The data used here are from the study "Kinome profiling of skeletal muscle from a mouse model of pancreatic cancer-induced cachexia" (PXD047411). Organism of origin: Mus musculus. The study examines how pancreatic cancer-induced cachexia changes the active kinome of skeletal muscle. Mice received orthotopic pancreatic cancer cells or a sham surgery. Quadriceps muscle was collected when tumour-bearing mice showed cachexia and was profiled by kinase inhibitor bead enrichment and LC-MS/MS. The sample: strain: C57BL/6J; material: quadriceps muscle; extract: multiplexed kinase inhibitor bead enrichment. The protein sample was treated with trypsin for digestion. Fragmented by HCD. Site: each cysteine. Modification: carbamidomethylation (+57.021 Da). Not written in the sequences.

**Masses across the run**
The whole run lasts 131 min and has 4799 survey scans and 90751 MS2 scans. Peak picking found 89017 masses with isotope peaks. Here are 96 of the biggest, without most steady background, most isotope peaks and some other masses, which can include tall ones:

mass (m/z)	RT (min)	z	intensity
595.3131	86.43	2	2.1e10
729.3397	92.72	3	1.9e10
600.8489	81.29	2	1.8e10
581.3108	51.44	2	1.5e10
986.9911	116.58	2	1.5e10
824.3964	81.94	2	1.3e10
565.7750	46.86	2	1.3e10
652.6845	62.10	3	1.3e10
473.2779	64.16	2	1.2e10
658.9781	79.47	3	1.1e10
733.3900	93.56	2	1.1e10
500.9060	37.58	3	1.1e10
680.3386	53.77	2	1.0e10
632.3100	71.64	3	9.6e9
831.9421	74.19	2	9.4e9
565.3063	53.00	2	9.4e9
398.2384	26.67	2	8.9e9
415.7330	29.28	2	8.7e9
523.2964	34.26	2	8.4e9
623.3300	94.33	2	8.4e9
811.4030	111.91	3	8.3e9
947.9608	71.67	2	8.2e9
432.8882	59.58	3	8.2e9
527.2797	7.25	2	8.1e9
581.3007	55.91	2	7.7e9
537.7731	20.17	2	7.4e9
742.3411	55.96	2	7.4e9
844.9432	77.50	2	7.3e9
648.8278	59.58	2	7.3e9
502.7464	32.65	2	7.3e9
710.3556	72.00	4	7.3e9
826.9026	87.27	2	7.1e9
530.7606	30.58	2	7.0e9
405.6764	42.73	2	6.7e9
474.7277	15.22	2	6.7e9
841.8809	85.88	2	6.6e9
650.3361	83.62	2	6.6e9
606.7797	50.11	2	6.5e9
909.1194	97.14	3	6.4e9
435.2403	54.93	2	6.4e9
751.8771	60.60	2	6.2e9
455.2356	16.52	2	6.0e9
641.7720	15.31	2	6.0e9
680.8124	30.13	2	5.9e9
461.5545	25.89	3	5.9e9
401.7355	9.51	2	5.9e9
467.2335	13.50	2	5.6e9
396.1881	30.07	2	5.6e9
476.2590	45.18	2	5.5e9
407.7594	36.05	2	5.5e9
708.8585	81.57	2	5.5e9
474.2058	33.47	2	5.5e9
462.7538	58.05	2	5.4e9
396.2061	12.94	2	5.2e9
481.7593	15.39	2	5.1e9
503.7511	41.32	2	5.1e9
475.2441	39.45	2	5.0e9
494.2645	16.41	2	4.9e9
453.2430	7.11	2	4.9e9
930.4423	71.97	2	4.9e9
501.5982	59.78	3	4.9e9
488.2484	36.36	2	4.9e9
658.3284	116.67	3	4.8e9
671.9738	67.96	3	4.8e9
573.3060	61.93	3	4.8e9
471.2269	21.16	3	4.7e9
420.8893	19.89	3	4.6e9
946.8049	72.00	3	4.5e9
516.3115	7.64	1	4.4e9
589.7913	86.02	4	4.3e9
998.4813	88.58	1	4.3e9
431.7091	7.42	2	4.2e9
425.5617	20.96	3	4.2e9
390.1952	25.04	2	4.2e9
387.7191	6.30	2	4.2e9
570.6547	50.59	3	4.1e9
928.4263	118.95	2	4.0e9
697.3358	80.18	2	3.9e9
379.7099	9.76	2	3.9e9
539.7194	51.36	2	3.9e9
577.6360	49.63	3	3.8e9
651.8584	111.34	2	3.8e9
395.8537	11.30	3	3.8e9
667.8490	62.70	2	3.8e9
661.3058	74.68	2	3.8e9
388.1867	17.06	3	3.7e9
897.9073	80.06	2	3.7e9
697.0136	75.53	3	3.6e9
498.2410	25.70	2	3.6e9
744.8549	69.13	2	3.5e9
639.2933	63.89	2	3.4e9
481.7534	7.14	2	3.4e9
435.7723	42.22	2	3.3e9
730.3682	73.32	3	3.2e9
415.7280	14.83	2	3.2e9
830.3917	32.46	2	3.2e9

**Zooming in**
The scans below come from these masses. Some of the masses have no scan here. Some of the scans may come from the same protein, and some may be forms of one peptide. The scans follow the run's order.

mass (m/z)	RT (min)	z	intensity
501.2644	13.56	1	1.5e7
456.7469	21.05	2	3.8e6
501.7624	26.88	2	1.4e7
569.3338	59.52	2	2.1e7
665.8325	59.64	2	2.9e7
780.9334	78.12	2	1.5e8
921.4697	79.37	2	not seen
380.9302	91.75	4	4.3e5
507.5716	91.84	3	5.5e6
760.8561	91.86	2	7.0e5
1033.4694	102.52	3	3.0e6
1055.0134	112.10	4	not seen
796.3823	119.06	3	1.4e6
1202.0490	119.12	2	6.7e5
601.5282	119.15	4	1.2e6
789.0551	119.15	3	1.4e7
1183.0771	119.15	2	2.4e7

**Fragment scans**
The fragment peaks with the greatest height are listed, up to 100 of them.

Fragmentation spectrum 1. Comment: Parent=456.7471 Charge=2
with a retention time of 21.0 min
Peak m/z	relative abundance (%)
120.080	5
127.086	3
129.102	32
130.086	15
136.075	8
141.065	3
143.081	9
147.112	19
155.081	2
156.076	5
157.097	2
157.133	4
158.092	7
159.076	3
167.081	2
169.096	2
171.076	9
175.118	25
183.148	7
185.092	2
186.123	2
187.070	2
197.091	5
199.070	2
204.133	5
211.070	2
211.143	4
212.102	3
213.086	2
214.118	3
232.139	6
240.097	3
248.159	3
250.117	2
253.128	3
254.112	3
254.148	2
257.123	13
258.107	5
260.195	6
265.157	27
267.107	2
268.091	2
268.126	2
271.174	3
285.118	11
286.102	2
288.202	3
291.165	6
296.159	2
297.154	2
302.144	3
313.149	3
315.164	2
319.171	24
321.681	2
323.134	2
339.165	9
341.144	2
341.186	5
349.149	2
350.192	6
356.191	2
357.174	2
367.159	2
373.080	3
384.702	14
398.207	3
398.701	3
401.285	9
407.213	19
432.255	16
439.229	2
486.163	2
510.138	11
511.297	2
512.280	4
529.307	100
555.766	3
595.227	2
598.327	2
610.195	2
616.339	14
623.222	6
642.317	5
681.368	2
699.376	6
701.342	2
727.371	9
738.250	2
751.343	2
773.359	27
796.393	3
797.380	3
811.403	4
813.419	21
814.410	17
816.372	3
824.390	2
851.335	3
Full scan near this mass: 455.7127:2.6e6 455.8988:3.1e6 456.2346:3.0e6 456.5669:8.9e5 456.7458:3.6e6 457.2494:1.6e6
Peak identities: 175.12 is y1 | 232.14 is y2 | 319.17 is y3 | 432.26 is y4 | 529.31 is y5 | 265.16 is y5²⁺ | 616.34 is y6 | 699.38 is y7 | 350.19 is y7²⁺ | 813.42 is y8 | 407.21 is y8²⁺ | 214.12 is b2 | 297.15 is b3 | 158.09 is y1-NH3 | 302.14 is y3-NH3 | 511.30 is y5-H2O | 512.28 is y5-NH3 | 598.33 is y6-H2O | 341.19 is y7-H2O²⁺ | 796.39 is y8-NH3 | 398.21 is y8-H2O²⁺ | 398.70 is y8-NH3²⁺ | 197.09 is b2-NH3 | 367.16 is b4-NH3 | 186.12 is a2 | 143.08 is int. T[-18.0106]S-CO | 157.10 is int. SP-CO | 167.08 is int. SP-H2O | 171.08 is int. T[-18.0106]S | 183.15 is int. PI-CO | 185.09 is int. SP | 211.14 is int. PI | 250.12 is int. T[-18.0106]SP-H2O | 267.11 is int. NT[-18.0106]S-H2O | 268.13 is int. T[-18.0106]SP | 285.12 is int. NT[-18.0106]S
Peptide call: VNT[-18.0106]SPISGR
Reliability: 0.70
Other candidates: VNTS[-18.0106]PISGR (confidence 0.15)
Positional isomers that this scan does not fully resolve.
Protein: Titin (Ttn, A2ASS6)

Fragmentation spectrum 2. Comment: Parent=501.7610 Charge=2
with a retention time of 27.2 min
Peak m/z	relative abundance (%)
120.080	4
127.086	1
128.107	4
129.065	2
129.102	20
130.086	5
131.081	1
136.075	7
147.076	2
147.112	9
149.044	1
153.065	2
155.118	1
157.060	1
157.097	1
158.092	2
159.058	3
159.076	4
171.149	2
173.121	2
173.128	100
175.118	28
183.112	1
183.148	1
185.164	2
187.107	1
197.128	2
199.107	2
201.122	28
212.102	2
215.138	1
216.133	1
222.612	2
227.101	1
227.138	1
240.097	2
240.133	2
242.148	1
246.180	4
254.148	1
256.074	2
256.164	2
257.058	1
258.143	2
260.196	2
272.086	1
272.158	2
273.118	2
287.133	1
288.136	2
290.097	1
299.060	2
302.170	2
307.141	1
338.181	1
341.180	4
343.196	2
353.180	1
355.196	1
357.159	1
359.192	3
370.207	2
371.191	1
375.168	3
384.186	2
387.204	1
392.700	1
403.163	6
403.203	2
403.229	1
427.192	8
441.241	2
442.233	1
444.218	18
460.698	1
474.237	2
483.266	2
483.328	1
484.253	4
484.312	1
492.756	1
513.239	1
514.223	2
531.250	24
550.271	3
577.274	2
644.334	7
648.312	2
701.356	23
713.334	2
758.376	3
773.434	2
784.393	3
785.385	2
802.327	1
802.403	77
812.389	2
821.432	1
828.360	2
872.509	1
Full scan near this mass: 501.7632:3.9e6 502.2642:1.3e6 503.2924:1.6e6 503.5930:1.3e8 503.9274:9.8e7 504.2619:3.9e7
Peak identities: 175.12 is y1 | 444.22 is y4 | 531.25 is y5 | 644.33 is y6 | 701.36 is y7 | 802.40 is y8 | 201.12 is b2 | 302.17 is b3 | 359.19 is b4 | 158.09 is y1-NH3 | 273.12 is y2-NH3 | 427.19 is y4-NH3 | 513.24 is y5-H2O | 514.22 is y5-NH3 | 784.39 is y8-H2O | 392.70 is y8-H2O²⁺ | 442.23 is y9-H2O²⁺ | 183.11 is b2-H2O | 341.18 is b4-H2O | 173.13 is a2 | 492.76 is parent-H2O²⁺ | 131.08 is int. TG-CO | 159.08 is int. TG | 240.13 is int. VTG-H2O | 254.15 is int. TGL-H2O | 258.14 is int. VTG | 272.16 is int. TGL | 355.20 is int. GLSP
Peptide call: TVTGLSPGDR
Reliability: 0.99
Protein: Titin (Ttn, A2ASS6)

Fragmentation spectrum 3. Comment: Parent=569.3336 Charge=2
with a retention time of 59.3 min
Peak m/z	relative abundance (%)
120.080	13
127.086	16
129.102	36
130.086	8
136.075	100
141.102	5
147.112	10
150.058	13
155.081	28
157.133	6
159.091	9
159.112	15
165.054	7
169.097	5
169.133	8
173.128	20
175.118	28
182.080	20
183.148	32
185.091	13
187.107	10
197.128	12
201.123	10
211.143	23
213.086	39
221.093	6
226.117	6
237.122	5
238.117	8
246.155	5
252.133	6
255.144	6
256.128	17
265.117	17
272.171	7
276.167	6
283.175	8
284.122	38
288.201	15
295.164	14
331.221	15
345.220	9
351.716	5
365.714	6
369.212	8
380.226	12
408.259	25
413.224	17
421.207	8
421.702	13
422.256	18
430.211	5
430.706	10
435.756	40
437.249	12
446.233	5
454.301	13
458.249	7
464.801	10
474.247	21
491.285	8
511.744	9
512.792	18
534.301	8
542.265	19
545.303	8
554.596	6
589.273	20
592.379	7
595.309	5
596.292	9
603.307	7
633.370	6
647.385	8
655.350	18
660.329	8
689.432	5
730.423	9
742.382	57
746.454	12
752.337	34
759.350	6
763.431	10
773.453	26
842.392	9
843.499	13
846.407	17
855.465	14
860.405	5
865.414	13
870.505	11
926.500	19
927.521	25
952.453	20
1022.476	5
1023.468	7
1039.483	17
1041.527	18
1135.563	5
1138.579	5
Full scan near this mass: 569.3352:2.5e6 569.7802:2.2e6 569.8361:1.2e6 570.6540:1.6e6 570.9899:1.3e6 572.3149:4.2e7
Peak identities: 182.08 is y1 | 295.16 is y2 | 491.29 is y4 | 773.45 is y7 | 870.51 is y8 | 435.76 is y8²⁺ | 927.52 is y9 | 512.79 is y10²⁺ | 211.14 is b2 | 647.39 is b7 | 843.50 is b9 | 422.26 is b9²⁺ | 183.15 is a2 | 252.13 is int. PGP | 283.18 is int. PGK | 380.23 is int. PPGK | 534.30 is int. PGPPGK | 592.38 is int. PGKPVI | 136.08 is immonium Y
Peptide call: IPGPPGKPVIY
Reliability: 0.99
Protein: Titin (Ttn, A2ASS6)

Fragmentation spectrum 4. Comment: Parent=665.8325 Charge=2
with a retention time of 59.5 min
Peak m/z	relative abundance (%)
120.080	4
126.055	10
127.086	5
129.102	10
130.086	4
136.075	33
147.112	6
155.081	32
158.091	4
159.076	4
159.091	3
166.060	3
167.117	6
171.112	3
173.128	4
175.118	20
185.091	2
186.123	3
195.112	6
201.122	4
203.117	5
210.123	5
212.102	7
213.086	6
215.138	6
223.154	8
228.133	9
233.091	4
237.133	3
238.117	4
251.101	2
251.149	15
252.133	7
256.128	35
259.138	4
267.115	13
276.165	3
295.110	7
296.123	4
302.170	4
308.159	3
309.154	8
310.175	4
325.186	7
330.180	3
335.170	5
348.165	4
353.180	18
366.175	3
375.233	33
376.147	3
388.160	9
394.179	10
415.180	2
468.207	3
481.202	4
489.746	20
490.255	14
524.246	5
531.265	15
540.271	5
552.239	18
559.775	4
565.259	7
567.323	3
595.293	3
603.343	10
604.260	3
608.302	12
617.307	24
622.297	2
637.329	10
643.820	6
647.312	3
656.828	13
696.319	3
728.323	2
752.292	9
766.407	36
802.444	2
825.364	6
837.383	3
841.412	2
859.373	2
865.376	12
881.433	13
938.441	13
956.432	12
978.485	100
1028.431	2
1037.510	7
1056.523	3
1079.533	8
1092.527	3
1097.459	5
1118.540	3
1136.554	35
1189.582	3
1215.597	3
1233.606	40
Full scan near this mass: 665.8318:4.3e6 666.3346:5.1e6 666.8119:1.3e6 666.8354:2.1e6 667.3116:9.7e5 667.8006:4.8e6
Peak identities: 175.12 is y1 | 276.17 is y2 | 375.23 is y3 | 490.26 is y4 | 603.34 is y5 | 766.41 is y6 | 881.43 is y7 | 978.49 is y8 | 489.75 is y8²⁺ | 1079.53 is y9 | 540.27 is y9²⁺ | 1136.55 is y10 | 1233.61 is y11 | 617.31 is y11²⁺ | 195.11 is b2 | 252.13 is b3 | 353.18 is b4 | 565.26 is b6 | 728.32 is b7 | 841.41 is b8 | 956.43 is b9 | 158.09 is y1-NH3 | 259.14 is y2-NH3 | 531.27 is y9-H2O²⁺ | 1118.54 is y10-H2O | 559.78 is y10-H2O²⁺ | 1215.60 is y11-H2O | 608.30 is y11-H2O²⁺ | 335.17 is b4-H2O | 167.12 is a2 | 325.19 is a4 | 656.83 is parent-H2O²⁺ | 127.09 is int. PG-CO | 155.08 is int. PG | 159.08 is int. GT | 173.13 is int. VT-CO | 185.09 is int. PD-CO | 201.12 is int. VT | 213.09 is int. PD | 238.12 is int. PGT-H2O | 256.13 is int. PGT | 376.15 is int. PDY | 468.21 is int. PGTPD | 604.26 is int. PDYID | 136.08 is immonium Y
Peptide call: PPGTPDYIDVTR
Reliability: 0.99
Protein: Titin (Ttn, A2ASS6)

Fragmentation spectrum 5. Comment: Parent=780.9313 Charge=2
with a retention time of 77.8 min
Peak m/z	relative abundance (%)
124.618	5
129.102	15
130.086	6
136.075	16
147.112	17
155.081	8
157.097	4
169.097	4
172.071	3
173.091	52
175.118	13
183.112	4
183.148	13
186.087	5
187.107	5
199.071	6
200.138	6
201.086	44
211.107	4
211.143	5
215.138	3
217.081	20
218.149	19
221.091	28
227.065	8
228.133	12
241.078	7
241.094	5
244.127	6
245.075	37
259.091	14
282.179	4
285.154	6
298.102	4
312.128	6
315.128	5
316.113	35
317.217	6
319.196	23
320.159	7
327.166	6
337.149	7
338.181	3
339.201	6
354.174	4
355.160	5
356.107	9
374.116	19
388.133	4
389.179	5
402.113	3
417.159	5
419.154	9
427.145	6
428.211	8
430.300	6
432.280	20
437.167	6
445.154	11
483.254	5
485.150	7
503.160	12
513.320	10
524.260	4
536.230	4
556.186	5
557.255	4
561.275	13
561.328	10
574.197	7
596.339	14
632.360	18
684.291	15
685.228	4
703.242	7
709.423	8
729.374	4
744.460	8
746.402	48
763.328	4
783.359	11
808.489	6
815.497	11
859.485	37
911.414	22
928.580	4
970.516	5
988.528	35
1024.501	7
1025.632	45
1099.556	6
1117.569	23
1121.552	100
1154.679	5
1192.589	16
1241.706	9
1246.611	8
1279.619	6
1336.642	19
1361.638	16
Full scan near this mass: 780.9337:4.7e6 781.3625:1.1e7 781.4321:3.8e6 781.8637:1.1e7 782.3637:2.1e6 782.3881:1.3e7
Peak identities: 147.11 is y1 | 218.15 is y2 | 317.22 is y3 | 430.30 is y4 | 744.46 is y7 | 815.50 is y8 | 928.58 is y9 | 1025.63 is y10 | 513.32 is y10²⁺ | 1154.68 is y11 | 1241.71 is y12 | 221.09 is b2 | 320.16 is b3 | 536.23 is b5 | 129.10 is y1-H2O | 130.09 is y1-NH3 | 200.14 is y2-H2O | 389.18 is b4-H2O | 136.08 is immonium Y
Peptide call: YGVSEPLASNIIVAK
Reliability: 0.99
Protein: Titin (Ttn, A2ASS6)
Further peaks fit a co-eluting peptide: AEDEEEINAELTAK (2+, m/z 781.36): 201.09 is b2 | 316.11 is b3 | 319.20 is y3 | 432.28 is y4 | 445.15 is b4 | 574.20 is b5 | 632.36 is y6 | 703.24 is b6 | 746.40 is y7 | 859.49 is y8 | 988.53 is y9 | 1117.57 is y10 | 1246.61 is y11 | 1361.64 is y12

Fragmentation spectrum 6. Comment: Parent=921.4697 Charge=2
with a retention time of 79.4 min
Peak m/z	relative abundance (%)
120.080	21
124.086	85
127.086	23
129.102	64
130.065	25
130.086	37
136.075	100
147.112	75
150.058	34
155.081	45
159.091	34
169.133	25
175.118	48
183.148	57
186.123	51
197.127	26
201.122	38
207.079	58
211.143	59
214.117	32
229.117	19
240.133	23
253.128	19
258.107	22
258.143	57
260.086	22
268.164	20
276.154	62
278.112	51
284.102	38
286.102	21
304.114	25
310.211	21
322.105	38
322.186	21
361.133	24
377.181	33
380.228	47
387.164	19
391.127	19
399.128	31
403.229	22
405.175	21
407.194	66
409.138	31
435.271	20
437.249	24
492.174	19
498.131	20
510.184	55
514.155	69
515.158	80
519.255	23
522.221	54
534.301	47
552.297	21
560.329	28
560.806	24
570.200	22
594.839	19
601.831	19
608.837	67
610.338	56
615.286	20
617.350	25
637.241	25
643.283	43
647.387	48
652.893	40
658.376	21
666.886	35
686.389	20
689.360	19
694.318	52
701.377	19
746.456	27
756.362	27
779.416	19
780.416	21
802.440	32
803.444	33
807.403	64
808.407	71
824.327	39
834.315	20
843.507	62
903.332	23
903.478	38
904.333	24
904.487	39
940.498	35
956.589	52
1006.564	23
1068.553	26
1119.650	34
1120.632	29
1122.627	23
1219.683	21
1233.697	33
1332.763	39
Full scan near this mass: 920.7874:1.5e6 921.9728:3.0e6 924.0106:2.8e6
Against scan 3, this peptide measures about 704.27 Da heavier. Recurring here: that scan's b2, b7 and b9.
Peak identities: 150.06 is y1 | 207.08 is y2 | 322.11 is y3 | 409.14 is y4 | 510.18 is y5 | 211.14 is b2 | 268.16 is b3 | 647.39 is b7 | 843.51 is b9 | 956.59 is b10 | 1119.65 is b11 | 560.33 is b11²⁺ | 1233.70 is b12 | 617.35 is b12²⁺ | 1332.76 is b13 | 666.89 is b13²⁺ | 391.13 is y4-H2O | 492.17 is y5-H2O | 807.40 is y16-H2O²⁺ | 608.84 is b12-NH3²⁺ | 658.38 is b13-NH3²⁺ | 183.15 is a2 | 260.09 is int. SDG | 286.10 is int. TSD-H2O | 304.11 is int. TSD | 310.21 is int. PVI | 361.13 is int. TSDG | 377.18 is int. YNV | 380.23 is int. PPGK | 534.30 is int. PGPPGK | 686.39 is int. PVIYNV | 136.08 is immonium Y
Peptide call: IPGPPGKPVIYNVTSDGM
Reliability: 0.99
Protein: Titin (Ttn, A2ASS6)

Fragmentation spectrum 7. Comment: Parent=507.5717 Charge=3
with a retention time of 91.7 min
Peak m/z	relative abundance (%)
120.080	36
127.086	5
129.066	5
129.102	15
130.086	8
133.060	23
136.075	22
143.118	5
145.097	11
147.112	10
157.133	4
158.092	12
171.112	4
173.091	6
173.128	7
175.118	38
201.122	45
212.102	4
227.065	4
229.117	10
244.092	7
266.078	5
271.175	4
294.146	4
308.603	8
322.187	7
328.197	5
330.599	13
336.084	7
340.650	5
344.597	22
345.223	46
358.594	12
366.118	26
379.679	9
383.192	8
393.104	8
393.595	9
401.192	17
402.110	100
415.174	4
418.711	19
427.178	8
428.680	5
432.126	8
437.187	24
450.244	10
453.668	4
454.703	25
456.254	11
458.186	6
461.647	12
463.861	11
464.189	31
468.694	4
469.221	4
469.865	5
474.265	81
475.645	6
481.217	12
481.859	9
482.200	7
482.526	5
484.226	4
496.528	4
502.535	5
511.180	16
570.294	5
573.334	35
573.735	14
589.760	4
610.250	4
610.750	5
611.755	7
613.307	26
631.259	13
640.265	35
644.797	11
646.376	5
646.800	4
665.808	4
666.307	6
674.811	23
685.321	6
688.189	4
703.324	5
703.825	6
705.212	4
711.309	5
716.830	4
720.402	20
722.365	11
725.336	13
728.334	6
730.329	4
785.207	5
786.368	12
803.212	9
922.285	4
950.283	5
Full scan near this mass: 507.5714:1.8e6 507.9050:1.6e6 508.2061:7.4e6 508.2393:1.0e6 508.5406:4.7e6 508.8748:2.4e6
Peak identities: 175.12 is y1 | 322.19 is y2 | 450.24 is y3 | 613.31 is y4 | 728.33 is y5 | 589.76 is y9²⁺ | 674.81 is y11²⁺ | 725.34 is y12²⁺ | 173.09 is b2 | 158.09 is y1-NH3 | 711.31 is y5-NH3 | 665.81 is y11-H2O²⁺ | 212.10 is b3-H2O | 145.10 is a2 | 120.08 is immonium F | 136.08 is immonium Y | 666.31 is y11-H2O²⁺+i
Peptide call: ATGLIEGLDYQFR, carrying a calcium ion in place of two protons (+37.947 Da) at an undetermined site
Reliability: 0.90
Protein: Titin (Ttn, A2ASS6)

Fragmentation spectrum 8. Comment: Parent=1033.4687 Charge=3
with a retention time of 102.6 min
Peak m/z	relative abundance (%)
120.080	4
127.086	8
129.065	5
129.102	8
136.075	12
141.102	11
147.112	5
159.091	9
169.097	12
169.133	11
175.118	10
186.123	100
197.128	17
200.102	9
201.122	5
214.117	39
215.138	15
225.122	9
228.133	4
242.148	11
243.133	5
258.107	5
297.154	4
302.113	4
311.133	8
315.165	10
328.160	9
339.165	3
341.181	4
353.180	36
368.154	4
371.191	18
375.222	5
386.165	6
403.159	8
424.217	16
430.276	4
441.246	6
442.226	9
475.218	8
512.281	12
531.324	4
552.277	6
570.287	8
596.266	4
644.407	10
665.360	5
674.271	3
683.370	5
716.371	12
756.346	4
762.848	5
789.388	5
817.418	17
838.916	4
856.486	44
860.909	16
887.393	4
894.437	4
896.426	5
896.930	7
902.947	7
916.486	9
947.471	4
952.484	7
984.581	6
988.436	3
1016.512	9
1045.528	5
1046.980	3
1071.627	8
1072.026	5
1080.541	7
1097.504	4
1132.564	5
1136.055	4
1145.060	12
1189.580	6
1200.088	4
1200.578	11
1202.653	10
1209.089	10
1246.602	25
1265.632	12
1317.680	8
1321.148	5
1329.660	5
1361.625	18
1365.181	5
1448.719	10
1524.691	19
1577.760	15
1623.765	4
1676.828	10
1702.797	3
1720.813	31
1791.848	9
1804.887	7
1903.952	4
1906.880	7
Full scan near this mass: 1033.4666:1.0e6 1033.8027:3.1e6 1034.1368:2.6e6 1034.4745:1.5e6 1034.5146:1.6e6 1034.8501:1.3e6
Peak identities: 147.11 is y1 | 375.22 is y3 | 512.28 is y4 | 716.37 is y6 | 817.42 is y7 | 916.49 is y8 | 1045.53 is y9 | 1132.56 is y10 | 1189.58 is y11 | 1246.60 is y12 | 1361.63 is y13 | 1524.69 is y14 | 762.85 is y14²⁺ | 1623.77 is y15 | 1720.81 is y16 | 860.91 is y16²⁺ | 1791.85 is y17 | 896.43 is y17²⁺ | 1906.88 is y18 | 1046.98 is y19²⁺ | 1097.50 is y20²⁺ | 214.12 is b2 | 315.17 is b3 | 129.10 is y1-H2O | 1702.80 is y16-H2O | 297.15 is b3-H2O | 887.39 is b9-H2O | 988.44 is b10-H2O | 186.12 is a2 | 141.10 is int. AP-CO | 169.10 is int. AP | 169.13 is int. PV-CO | 197.13 is int. PV | 201.12 is int. VT | 215.14 is int. LT | 302.11 is int. WD | 403.16 is int. TWD | 475.22 is int. PVYD | 120.08 is immonium F | 136.08 is immonium Y | 159.09 is immonium W | 896.93 is y17²⁺+i
Peptide call: NVTSDGMSLTWDAPVYDGGSEVTGFHVEK
Reliability: 0.99
Protein: Titin (Ttn, A2ASS6)

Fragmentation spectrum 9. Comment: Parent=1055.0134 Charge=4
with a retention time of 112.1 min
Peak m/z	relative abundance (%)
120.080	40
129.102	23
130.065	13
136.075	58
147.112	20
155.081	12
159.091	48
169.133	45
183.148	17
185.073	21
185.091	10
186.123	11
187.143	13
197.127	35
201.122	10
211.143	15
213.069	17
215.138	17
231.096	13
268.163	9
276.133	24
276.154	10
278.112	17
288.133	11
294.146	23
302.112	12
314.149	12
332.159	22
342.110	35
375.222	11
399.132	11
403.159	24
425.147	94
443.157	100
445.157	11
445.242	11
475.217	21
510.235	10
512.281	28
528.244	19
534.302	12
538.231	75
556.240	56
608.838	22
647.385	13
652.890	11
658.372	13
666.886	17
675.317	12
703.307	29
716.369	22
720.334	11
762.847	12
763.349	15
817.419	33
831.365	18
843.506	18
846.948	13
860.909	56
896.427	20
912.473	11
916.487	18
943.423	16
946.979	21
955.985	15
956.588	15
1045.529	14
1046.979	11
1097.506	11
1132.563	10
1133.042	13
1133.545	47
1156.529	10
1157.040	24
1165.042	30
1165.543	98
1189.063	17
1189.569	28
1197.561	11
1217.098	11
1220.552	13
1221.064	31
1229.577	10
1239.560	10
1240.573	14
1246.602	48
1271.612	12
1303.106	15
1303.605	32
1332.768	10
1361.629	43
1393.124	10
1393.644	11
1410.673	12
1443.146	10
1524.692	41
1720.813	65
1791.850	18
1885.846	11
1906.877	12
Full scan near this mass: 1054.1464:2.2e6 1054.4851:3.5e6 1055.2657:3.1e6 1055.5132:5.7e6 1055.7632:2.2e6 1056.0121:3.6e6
Relative to scan 8, the neutral mass is about 1118.64 Da heavier. Shared peaks include that scan's y14²⁺, y16, y16²⁺, y17, y17²⁺, y18, y19²⁺ and y20²⁺. Moved by the same mass: that scan's b2 to 1332.77 (b13 here).
Peak identities: 147.11 is y1 | 276.15 is y2 | 375.22 is y3 | 512.28 is y4 | 716.37 is y6 | 817.42 is y7 | 916.49 is y8 | 1045.53 is y9 | 1132.56 is y10 | 1246.60 is y12 | 1361.63 is y13 | 1524.69 is y14 | 762.85 is y14²⁺ | 1720.81 is y16 | 860.91 is y16²⁺ | 1791.85 is y17 | 896.43 is y17²⁺ | 1906.88 is y18 | 1046.98 is y19²⁺ | 1097.51 is y20²⁺ | 1197.56 is y22²⁺ | 1443.15 is y27²⁺ | 211.14 is b2 | 268.16 is b3 | 647.39 is b7 | 843.51 is b9 | 956.59 is b10 | 1332.77 is b13 | 666.89 is b13²⁺ | 846.95 is b17²⁺ | 912.47 is b18²⁺ | 955.99 is b19²⁺ | 129.10 is y1-H2O | 1229.58 is y12-NH3 | 608.84 is b12-NH3²⁺ | 658.37 is b13-NH3²⁺ | 946.98 is b19-H2O²⁺ | 183.15 is a2 | 155.08 is int. PG | 169.13 is int. PV-CO | 186.12 is int. GK | 187.14 is int. LT-CO | 197.13 is int. PV | 201.12 is int. VT | 215.14 is int. LT | 278.11 is int. YN | 288.13 is int. TW | 302.11 is int. WD | 403.16 is int. TWD | 475.22 is int. PVYD | 534.30 is int. PGPPGK | 120.08 is immonium F | 136.08 is immonium Y | 159.09 is immonium W | 763.35 is y14²⁺+i
Peptide call: IPGPPGKPVIYNVTSDGMSLTWDAPVYDGGSEVTGFHVEK
Reliability: 0.99
Protein: Titin (Ttn, A2ASS6)

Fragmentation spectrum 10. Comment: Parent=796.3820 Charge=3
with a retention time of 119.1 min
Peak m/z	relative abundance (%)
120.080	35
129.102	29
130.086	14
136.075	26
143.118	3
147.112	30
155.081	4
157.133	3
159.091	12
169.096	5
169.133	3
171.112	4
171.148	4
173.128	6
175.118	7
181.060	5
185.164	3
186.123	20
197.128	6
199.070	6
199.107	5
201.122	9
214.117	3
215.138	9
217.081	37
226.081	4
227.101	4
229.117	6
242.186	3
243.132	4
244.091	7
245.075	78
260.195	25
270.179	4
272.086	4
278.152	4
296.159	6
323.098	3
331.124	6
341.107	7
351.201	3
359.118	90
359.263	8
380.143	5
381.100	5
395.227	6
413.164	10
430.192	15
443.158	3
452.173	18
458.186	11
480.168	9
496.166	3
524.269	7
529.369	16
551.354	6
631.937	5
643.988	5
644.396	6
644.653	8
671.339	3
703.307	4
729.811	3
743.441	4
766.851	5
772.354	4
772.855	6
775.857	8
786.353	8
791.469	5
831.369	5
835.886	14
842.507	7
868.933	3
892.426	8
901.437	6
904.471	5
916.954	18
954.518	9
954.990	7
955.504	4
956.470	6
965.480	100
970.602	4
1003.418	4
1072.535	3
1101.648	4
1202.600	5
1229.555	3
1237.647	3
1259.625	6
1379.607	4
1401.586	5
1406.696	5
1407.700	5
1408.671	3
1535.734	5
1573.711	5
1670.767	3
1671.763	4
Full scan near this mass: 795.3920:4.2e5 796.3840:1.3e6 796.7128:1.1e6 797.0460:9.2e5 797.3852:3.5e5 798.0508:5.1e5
Peak identities: 147.11 is y1 | 260.20 is y2 | 359.26 is y3 | 529.37 is y5 | 644.40 is y6 | 791.47 is y7 | 954.52 is y8 | 1202.60 is y10 | 1259.63 is y11 | 1406.70 is y12 | 1535.73 is y13 | 916.95 is y16²⁺ | 965.48 is y17²⁺ | 245.08 is b2 | 359.12 is b3 | 458.19 is b4 | 129.10 is y1-H2O | 130.09 is y1-NH3 | 242.19 is y2-H2O | 956.47 is y17-H2O²⁺ | 341.11 is b3-H2O | 217.08 is a2 | 331.12 is a3 | 430.19 is a4 | 143.12 is int. GL-CO | 155.08 is int. GP | 169.13 is int. VP-CO | 171.11 is int. GL | 173.13 is int. TV-CO | 186.12 is int. NV-CO | 197.13 is int. VP | 199.11 is int. PT | 201.12 is int. TV | 214.12 is int. NV | 226.08 is int. EN-H2O | 229.12 is int. VE | 244.09 is int. EN | 270.18 is int. GLV | 296.16 is int. PPT | 395.23 is int. VPPT | 524.27 is int. PPTVE | 671.34 is int. PPTVEF | 120.08 is immonium F | 136.08 is immonium Y | 1407.70 is y12+i
Peptide call: DENVPPTVEFGPEYFDGLVIK with a sodium ion in place of a proton (+21.982 Da); the site is not settled
Reliability: 0.90
Protein: Titin (Ttn, A2ASS6)

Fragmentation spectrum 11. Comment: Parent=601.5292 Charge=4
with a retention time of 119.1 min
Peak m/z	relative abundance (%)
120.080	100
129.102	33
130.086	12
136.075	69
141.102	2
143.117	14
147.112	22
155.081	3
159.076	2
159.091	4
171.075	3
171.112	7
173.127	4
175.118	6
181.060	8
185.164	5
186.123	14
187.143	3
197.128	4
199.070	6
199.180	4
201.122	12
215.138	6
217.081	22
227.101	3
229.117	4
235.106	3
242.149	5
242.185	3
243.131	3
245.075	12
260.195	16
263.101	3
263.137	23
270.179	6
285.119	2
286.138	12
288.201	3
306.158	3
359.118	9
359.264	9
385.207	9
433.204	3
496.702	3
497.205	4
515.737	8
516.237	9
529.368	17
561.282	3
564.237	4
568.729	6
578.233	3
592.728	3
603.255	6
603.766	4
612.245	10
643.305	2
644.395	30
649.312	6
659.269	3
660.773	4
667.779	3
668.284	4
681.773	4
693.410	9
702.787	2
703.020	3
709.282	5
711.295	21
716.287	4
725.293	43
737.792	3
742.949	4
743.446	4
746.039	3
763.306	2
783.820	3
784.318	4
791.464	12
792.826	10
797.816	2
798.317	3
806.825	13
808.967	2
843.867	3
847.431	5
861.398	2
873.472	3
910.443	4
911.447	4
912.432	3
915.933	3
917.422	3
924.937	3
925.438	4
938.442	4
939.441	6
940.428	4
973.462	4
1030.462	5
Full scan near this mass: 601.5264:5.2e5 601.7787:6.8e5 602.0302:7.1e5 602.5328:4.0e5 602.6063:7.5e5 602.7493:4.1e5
Against scan 10, this peptide measures about 15.96 Da heavier. Shared peaks include that scan's b2, b3, y1, y2, y3, y5, y6 and y7. Shifted by that mass, divided by the ion's charge: scan 10's y16²⁺ to 924.94, y17²⁺ to 973.46.
Peak identities: 147.11 is y1 | 260.20 is y2 | 359.26 is y3 | 529.37 is y5 | 644.40 is y6 | 791.46 is y7 | 924.94 is y16²⁺ | 973.46 is y17²⁺ | 245.08 is b2 | 359.12 is b3 | 129.10 is y1-H2O | 130.09 is y1-NH3 | 242.19 is y2-H2O | 915.93 is y16-H2O²⁺ | 217.08 is a2 | 143.12 is int. GL-CO | 155.08 is int. GP | 171.11 is int. GL | 173.13 is int. TV-CO | 197.13 is int. VP | 201.12 is int. TV | 227.10 is int. PE | 235.11 is int. FD-CO | 263.10 is int. FD | 270.18 is int. GLV | 286.14 is int. DGL | 385.21 is int. DGLV | 433.20 is int. FDGL | 709.28 is int. PPTVE[+37.9469]F | 120.08 is immonium F | 136.08 is immonium Y | 925.44 is y16²⁺+i
Peptide call: DENVPPTVEFGPEYFDGLVIK with a calcium ion in place of two protons (+37.947 Da) (unlocalised)
Reliability: 0.90
Protein: Titin (Ttn, A2ASS6)

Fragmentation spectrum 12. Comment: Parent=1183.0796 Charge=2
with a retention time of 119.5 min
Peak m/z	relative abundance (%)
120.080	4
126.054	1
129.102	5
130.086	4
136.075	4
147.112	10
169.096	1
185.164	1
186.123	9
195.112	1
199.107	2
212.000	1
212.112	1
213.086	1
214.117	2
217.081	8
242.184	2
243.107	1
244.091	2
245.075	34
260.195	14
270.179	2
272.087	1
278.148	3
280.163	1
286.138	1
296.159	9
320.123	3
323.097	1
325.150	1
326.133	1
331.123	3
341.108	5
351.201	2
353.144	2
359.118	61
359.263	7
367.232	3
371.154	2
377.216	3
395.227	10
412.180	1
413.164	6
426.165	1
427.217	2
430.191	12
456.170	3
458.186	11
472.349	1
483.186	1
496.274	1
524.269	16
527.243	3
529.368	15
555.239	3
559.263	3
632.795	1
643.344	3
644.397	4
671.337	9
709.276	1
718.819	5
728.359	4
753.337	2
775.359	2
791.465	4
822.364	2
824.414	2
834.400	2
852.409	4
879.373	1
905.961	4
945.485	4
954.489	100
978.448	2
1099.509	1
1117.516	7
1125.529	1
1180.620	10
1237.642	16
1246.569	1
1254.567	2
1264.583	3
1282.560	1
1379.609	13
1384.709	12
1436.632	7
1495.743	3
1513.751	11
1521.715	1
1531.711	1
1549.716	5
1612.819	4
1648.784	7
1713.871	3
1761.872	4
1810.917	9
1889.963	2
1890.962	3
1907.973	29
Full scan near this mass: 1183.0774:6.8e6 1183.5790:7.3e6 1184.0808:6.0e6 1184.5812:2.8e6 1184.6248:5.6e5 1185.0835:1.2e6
Relative to scan 10, this peptide measures about 21.98 Da lighter. The peaks in common include scan 10's b3, b4, y1, y2, y3, y5, y6 and y7. Shifted by that mass, divided by the ion's charge: scan 10's y10 to 1180.62, y11 to 1237.64, y12 to 1384.71, y13 to 1513.75, y16²⁺ to 905.96.
Peak identities: 147.11 is y1 | 260.20 is y2 | 359.26 is y3 | 472.35 is y4 | 529.37 is y5 | 644.40 is y6 | 791.47 is y7 | 1180.62 is y10 | 1237.64 is y11 | 1384.71 is y12 | 1513.75 is y13 | 1612.82 is y14 | 1713.87 is y15 | 1810.92 is y16 | 905.96 is y16²⁺ | 1907.97 is y17 | 954.49 is y17²⁺ | 245.08 is b2 | 359.12 is b3 | 458.19 is b4 | 555.24 is b5 | 753.34 is b7 | 852.41 is b8 | 129.10 is y1-H2O | 130.09 is y1-NH3 | 242.18 is y2-H2O | 1495.74 is y13-H2O | 1889.96 is y17-H2O | 945.49 is y17-H2O²⁺ | 341.11 is b3-H2O | 834.40 is b8-H2O | 1264.58 is b12-H2O | 217.08 is a2 | 331.12 is a3 | 430.19 is a4 | 527.24 is a5 | 824.41 is a8 | 186.12 is int. NV-CO | 195.11 is int. PP | 199.11 is int. PT | 214.12 is int. NV | 244.09 is int. EN | 270.18 is int. GLV | 278.15 is int. PPT-H2O | 286.14 is int. DGL | 296.16 is int. PPT | 320.12 is int. FDG | 395.23 is int. VPPT | 426.17 is int. YFD | 427.22 is int. PTVE | 483.19 is int. YFDG | 524.27 is int. PPTVE | 671.34 is int. PPTVEF | 709.28 is int. PEYFDG | 120.08 is immonium F | 136.08 is immonium Y | 1890.96 is y17-H2O+i
Peptide call: DENVPPTVEFGPEYFDGLVIK
Reliability: 0.99
Protein: Titin (Ttn, A2ASS6)

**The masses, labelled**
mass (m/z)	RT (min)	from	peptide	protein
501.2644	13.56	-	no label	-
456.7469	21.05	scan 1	VNT[-18.0106]SPISGR (site uncertain)	Ttn
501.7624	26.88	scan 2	TVTGLSPGDR	Ttn
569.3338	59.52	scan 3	IPGPPGKPVIY	Ttn
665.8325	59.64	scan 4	PPGTPDYIDVTR	Ttn
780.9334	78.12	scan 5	YGVSEPLASNIIVAK	Ttn
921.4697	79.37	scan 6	IPGPPGKPVIYNVTSDGM	Ttn
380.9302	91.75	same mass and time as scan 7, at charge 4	ATGLIEGLDYQFR + a calcium ion in place of two protons (+37.947 Da) (site open)	Ttn
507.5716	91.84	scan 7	ATGLIEGLDYQFR + a calcium ion in place of two protons (+37.947 Da) (site open)	Ttn
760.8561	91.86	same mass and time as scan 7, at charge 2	ATGLIEGLDYQFR plus a calcium ion in place of two protons (+37.947 Da), site not determined	Ttn
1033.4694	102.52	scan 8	NVTSDGMSLTWDAPVYDGGSEVTGFHVEK	Ttn
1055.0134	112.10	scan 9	IPGPPGKPVIYNVTSDGMSLTWDAPVYDGGSEVTGFHVEK	Ttn
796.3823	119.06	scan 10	DENVPPTVEFGPEYFDGLVIK with a sodium ion in place of a proton (+21.982 Da); the site is not settled	Ttn
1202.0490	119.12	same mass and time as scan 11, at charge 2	DENVPPTVEFGPEYFDGLVIK + a calcium ion in place of two protons (+37.947 Da) (site open)	Ttn
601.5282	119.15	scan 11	DENVPPTVEFGPEYFDGLVIK, carrying a calcium ion in place of two protons (+37.947 Da) at an undetermined site	Ttn
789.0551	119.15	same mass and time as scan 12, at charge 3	DENVPPTVEFGPEYFDGLVIK	Ttn
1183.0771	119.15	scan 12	DENVPPTVEFGPEYFDGLVIK	Ttn

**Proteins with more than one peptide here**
- Scans 1, 2, 3, 4, 5, 6, 7, 8, 9, 10, 11 and 12: 10 peptides of Titin (Ttn, A2ASS6). These scans cover residues 29526-29540, 29545-29584, 29595-29603, 29607-29619, 29646-29657, 29703-29712 and 29740-29760 of its 35213 residues.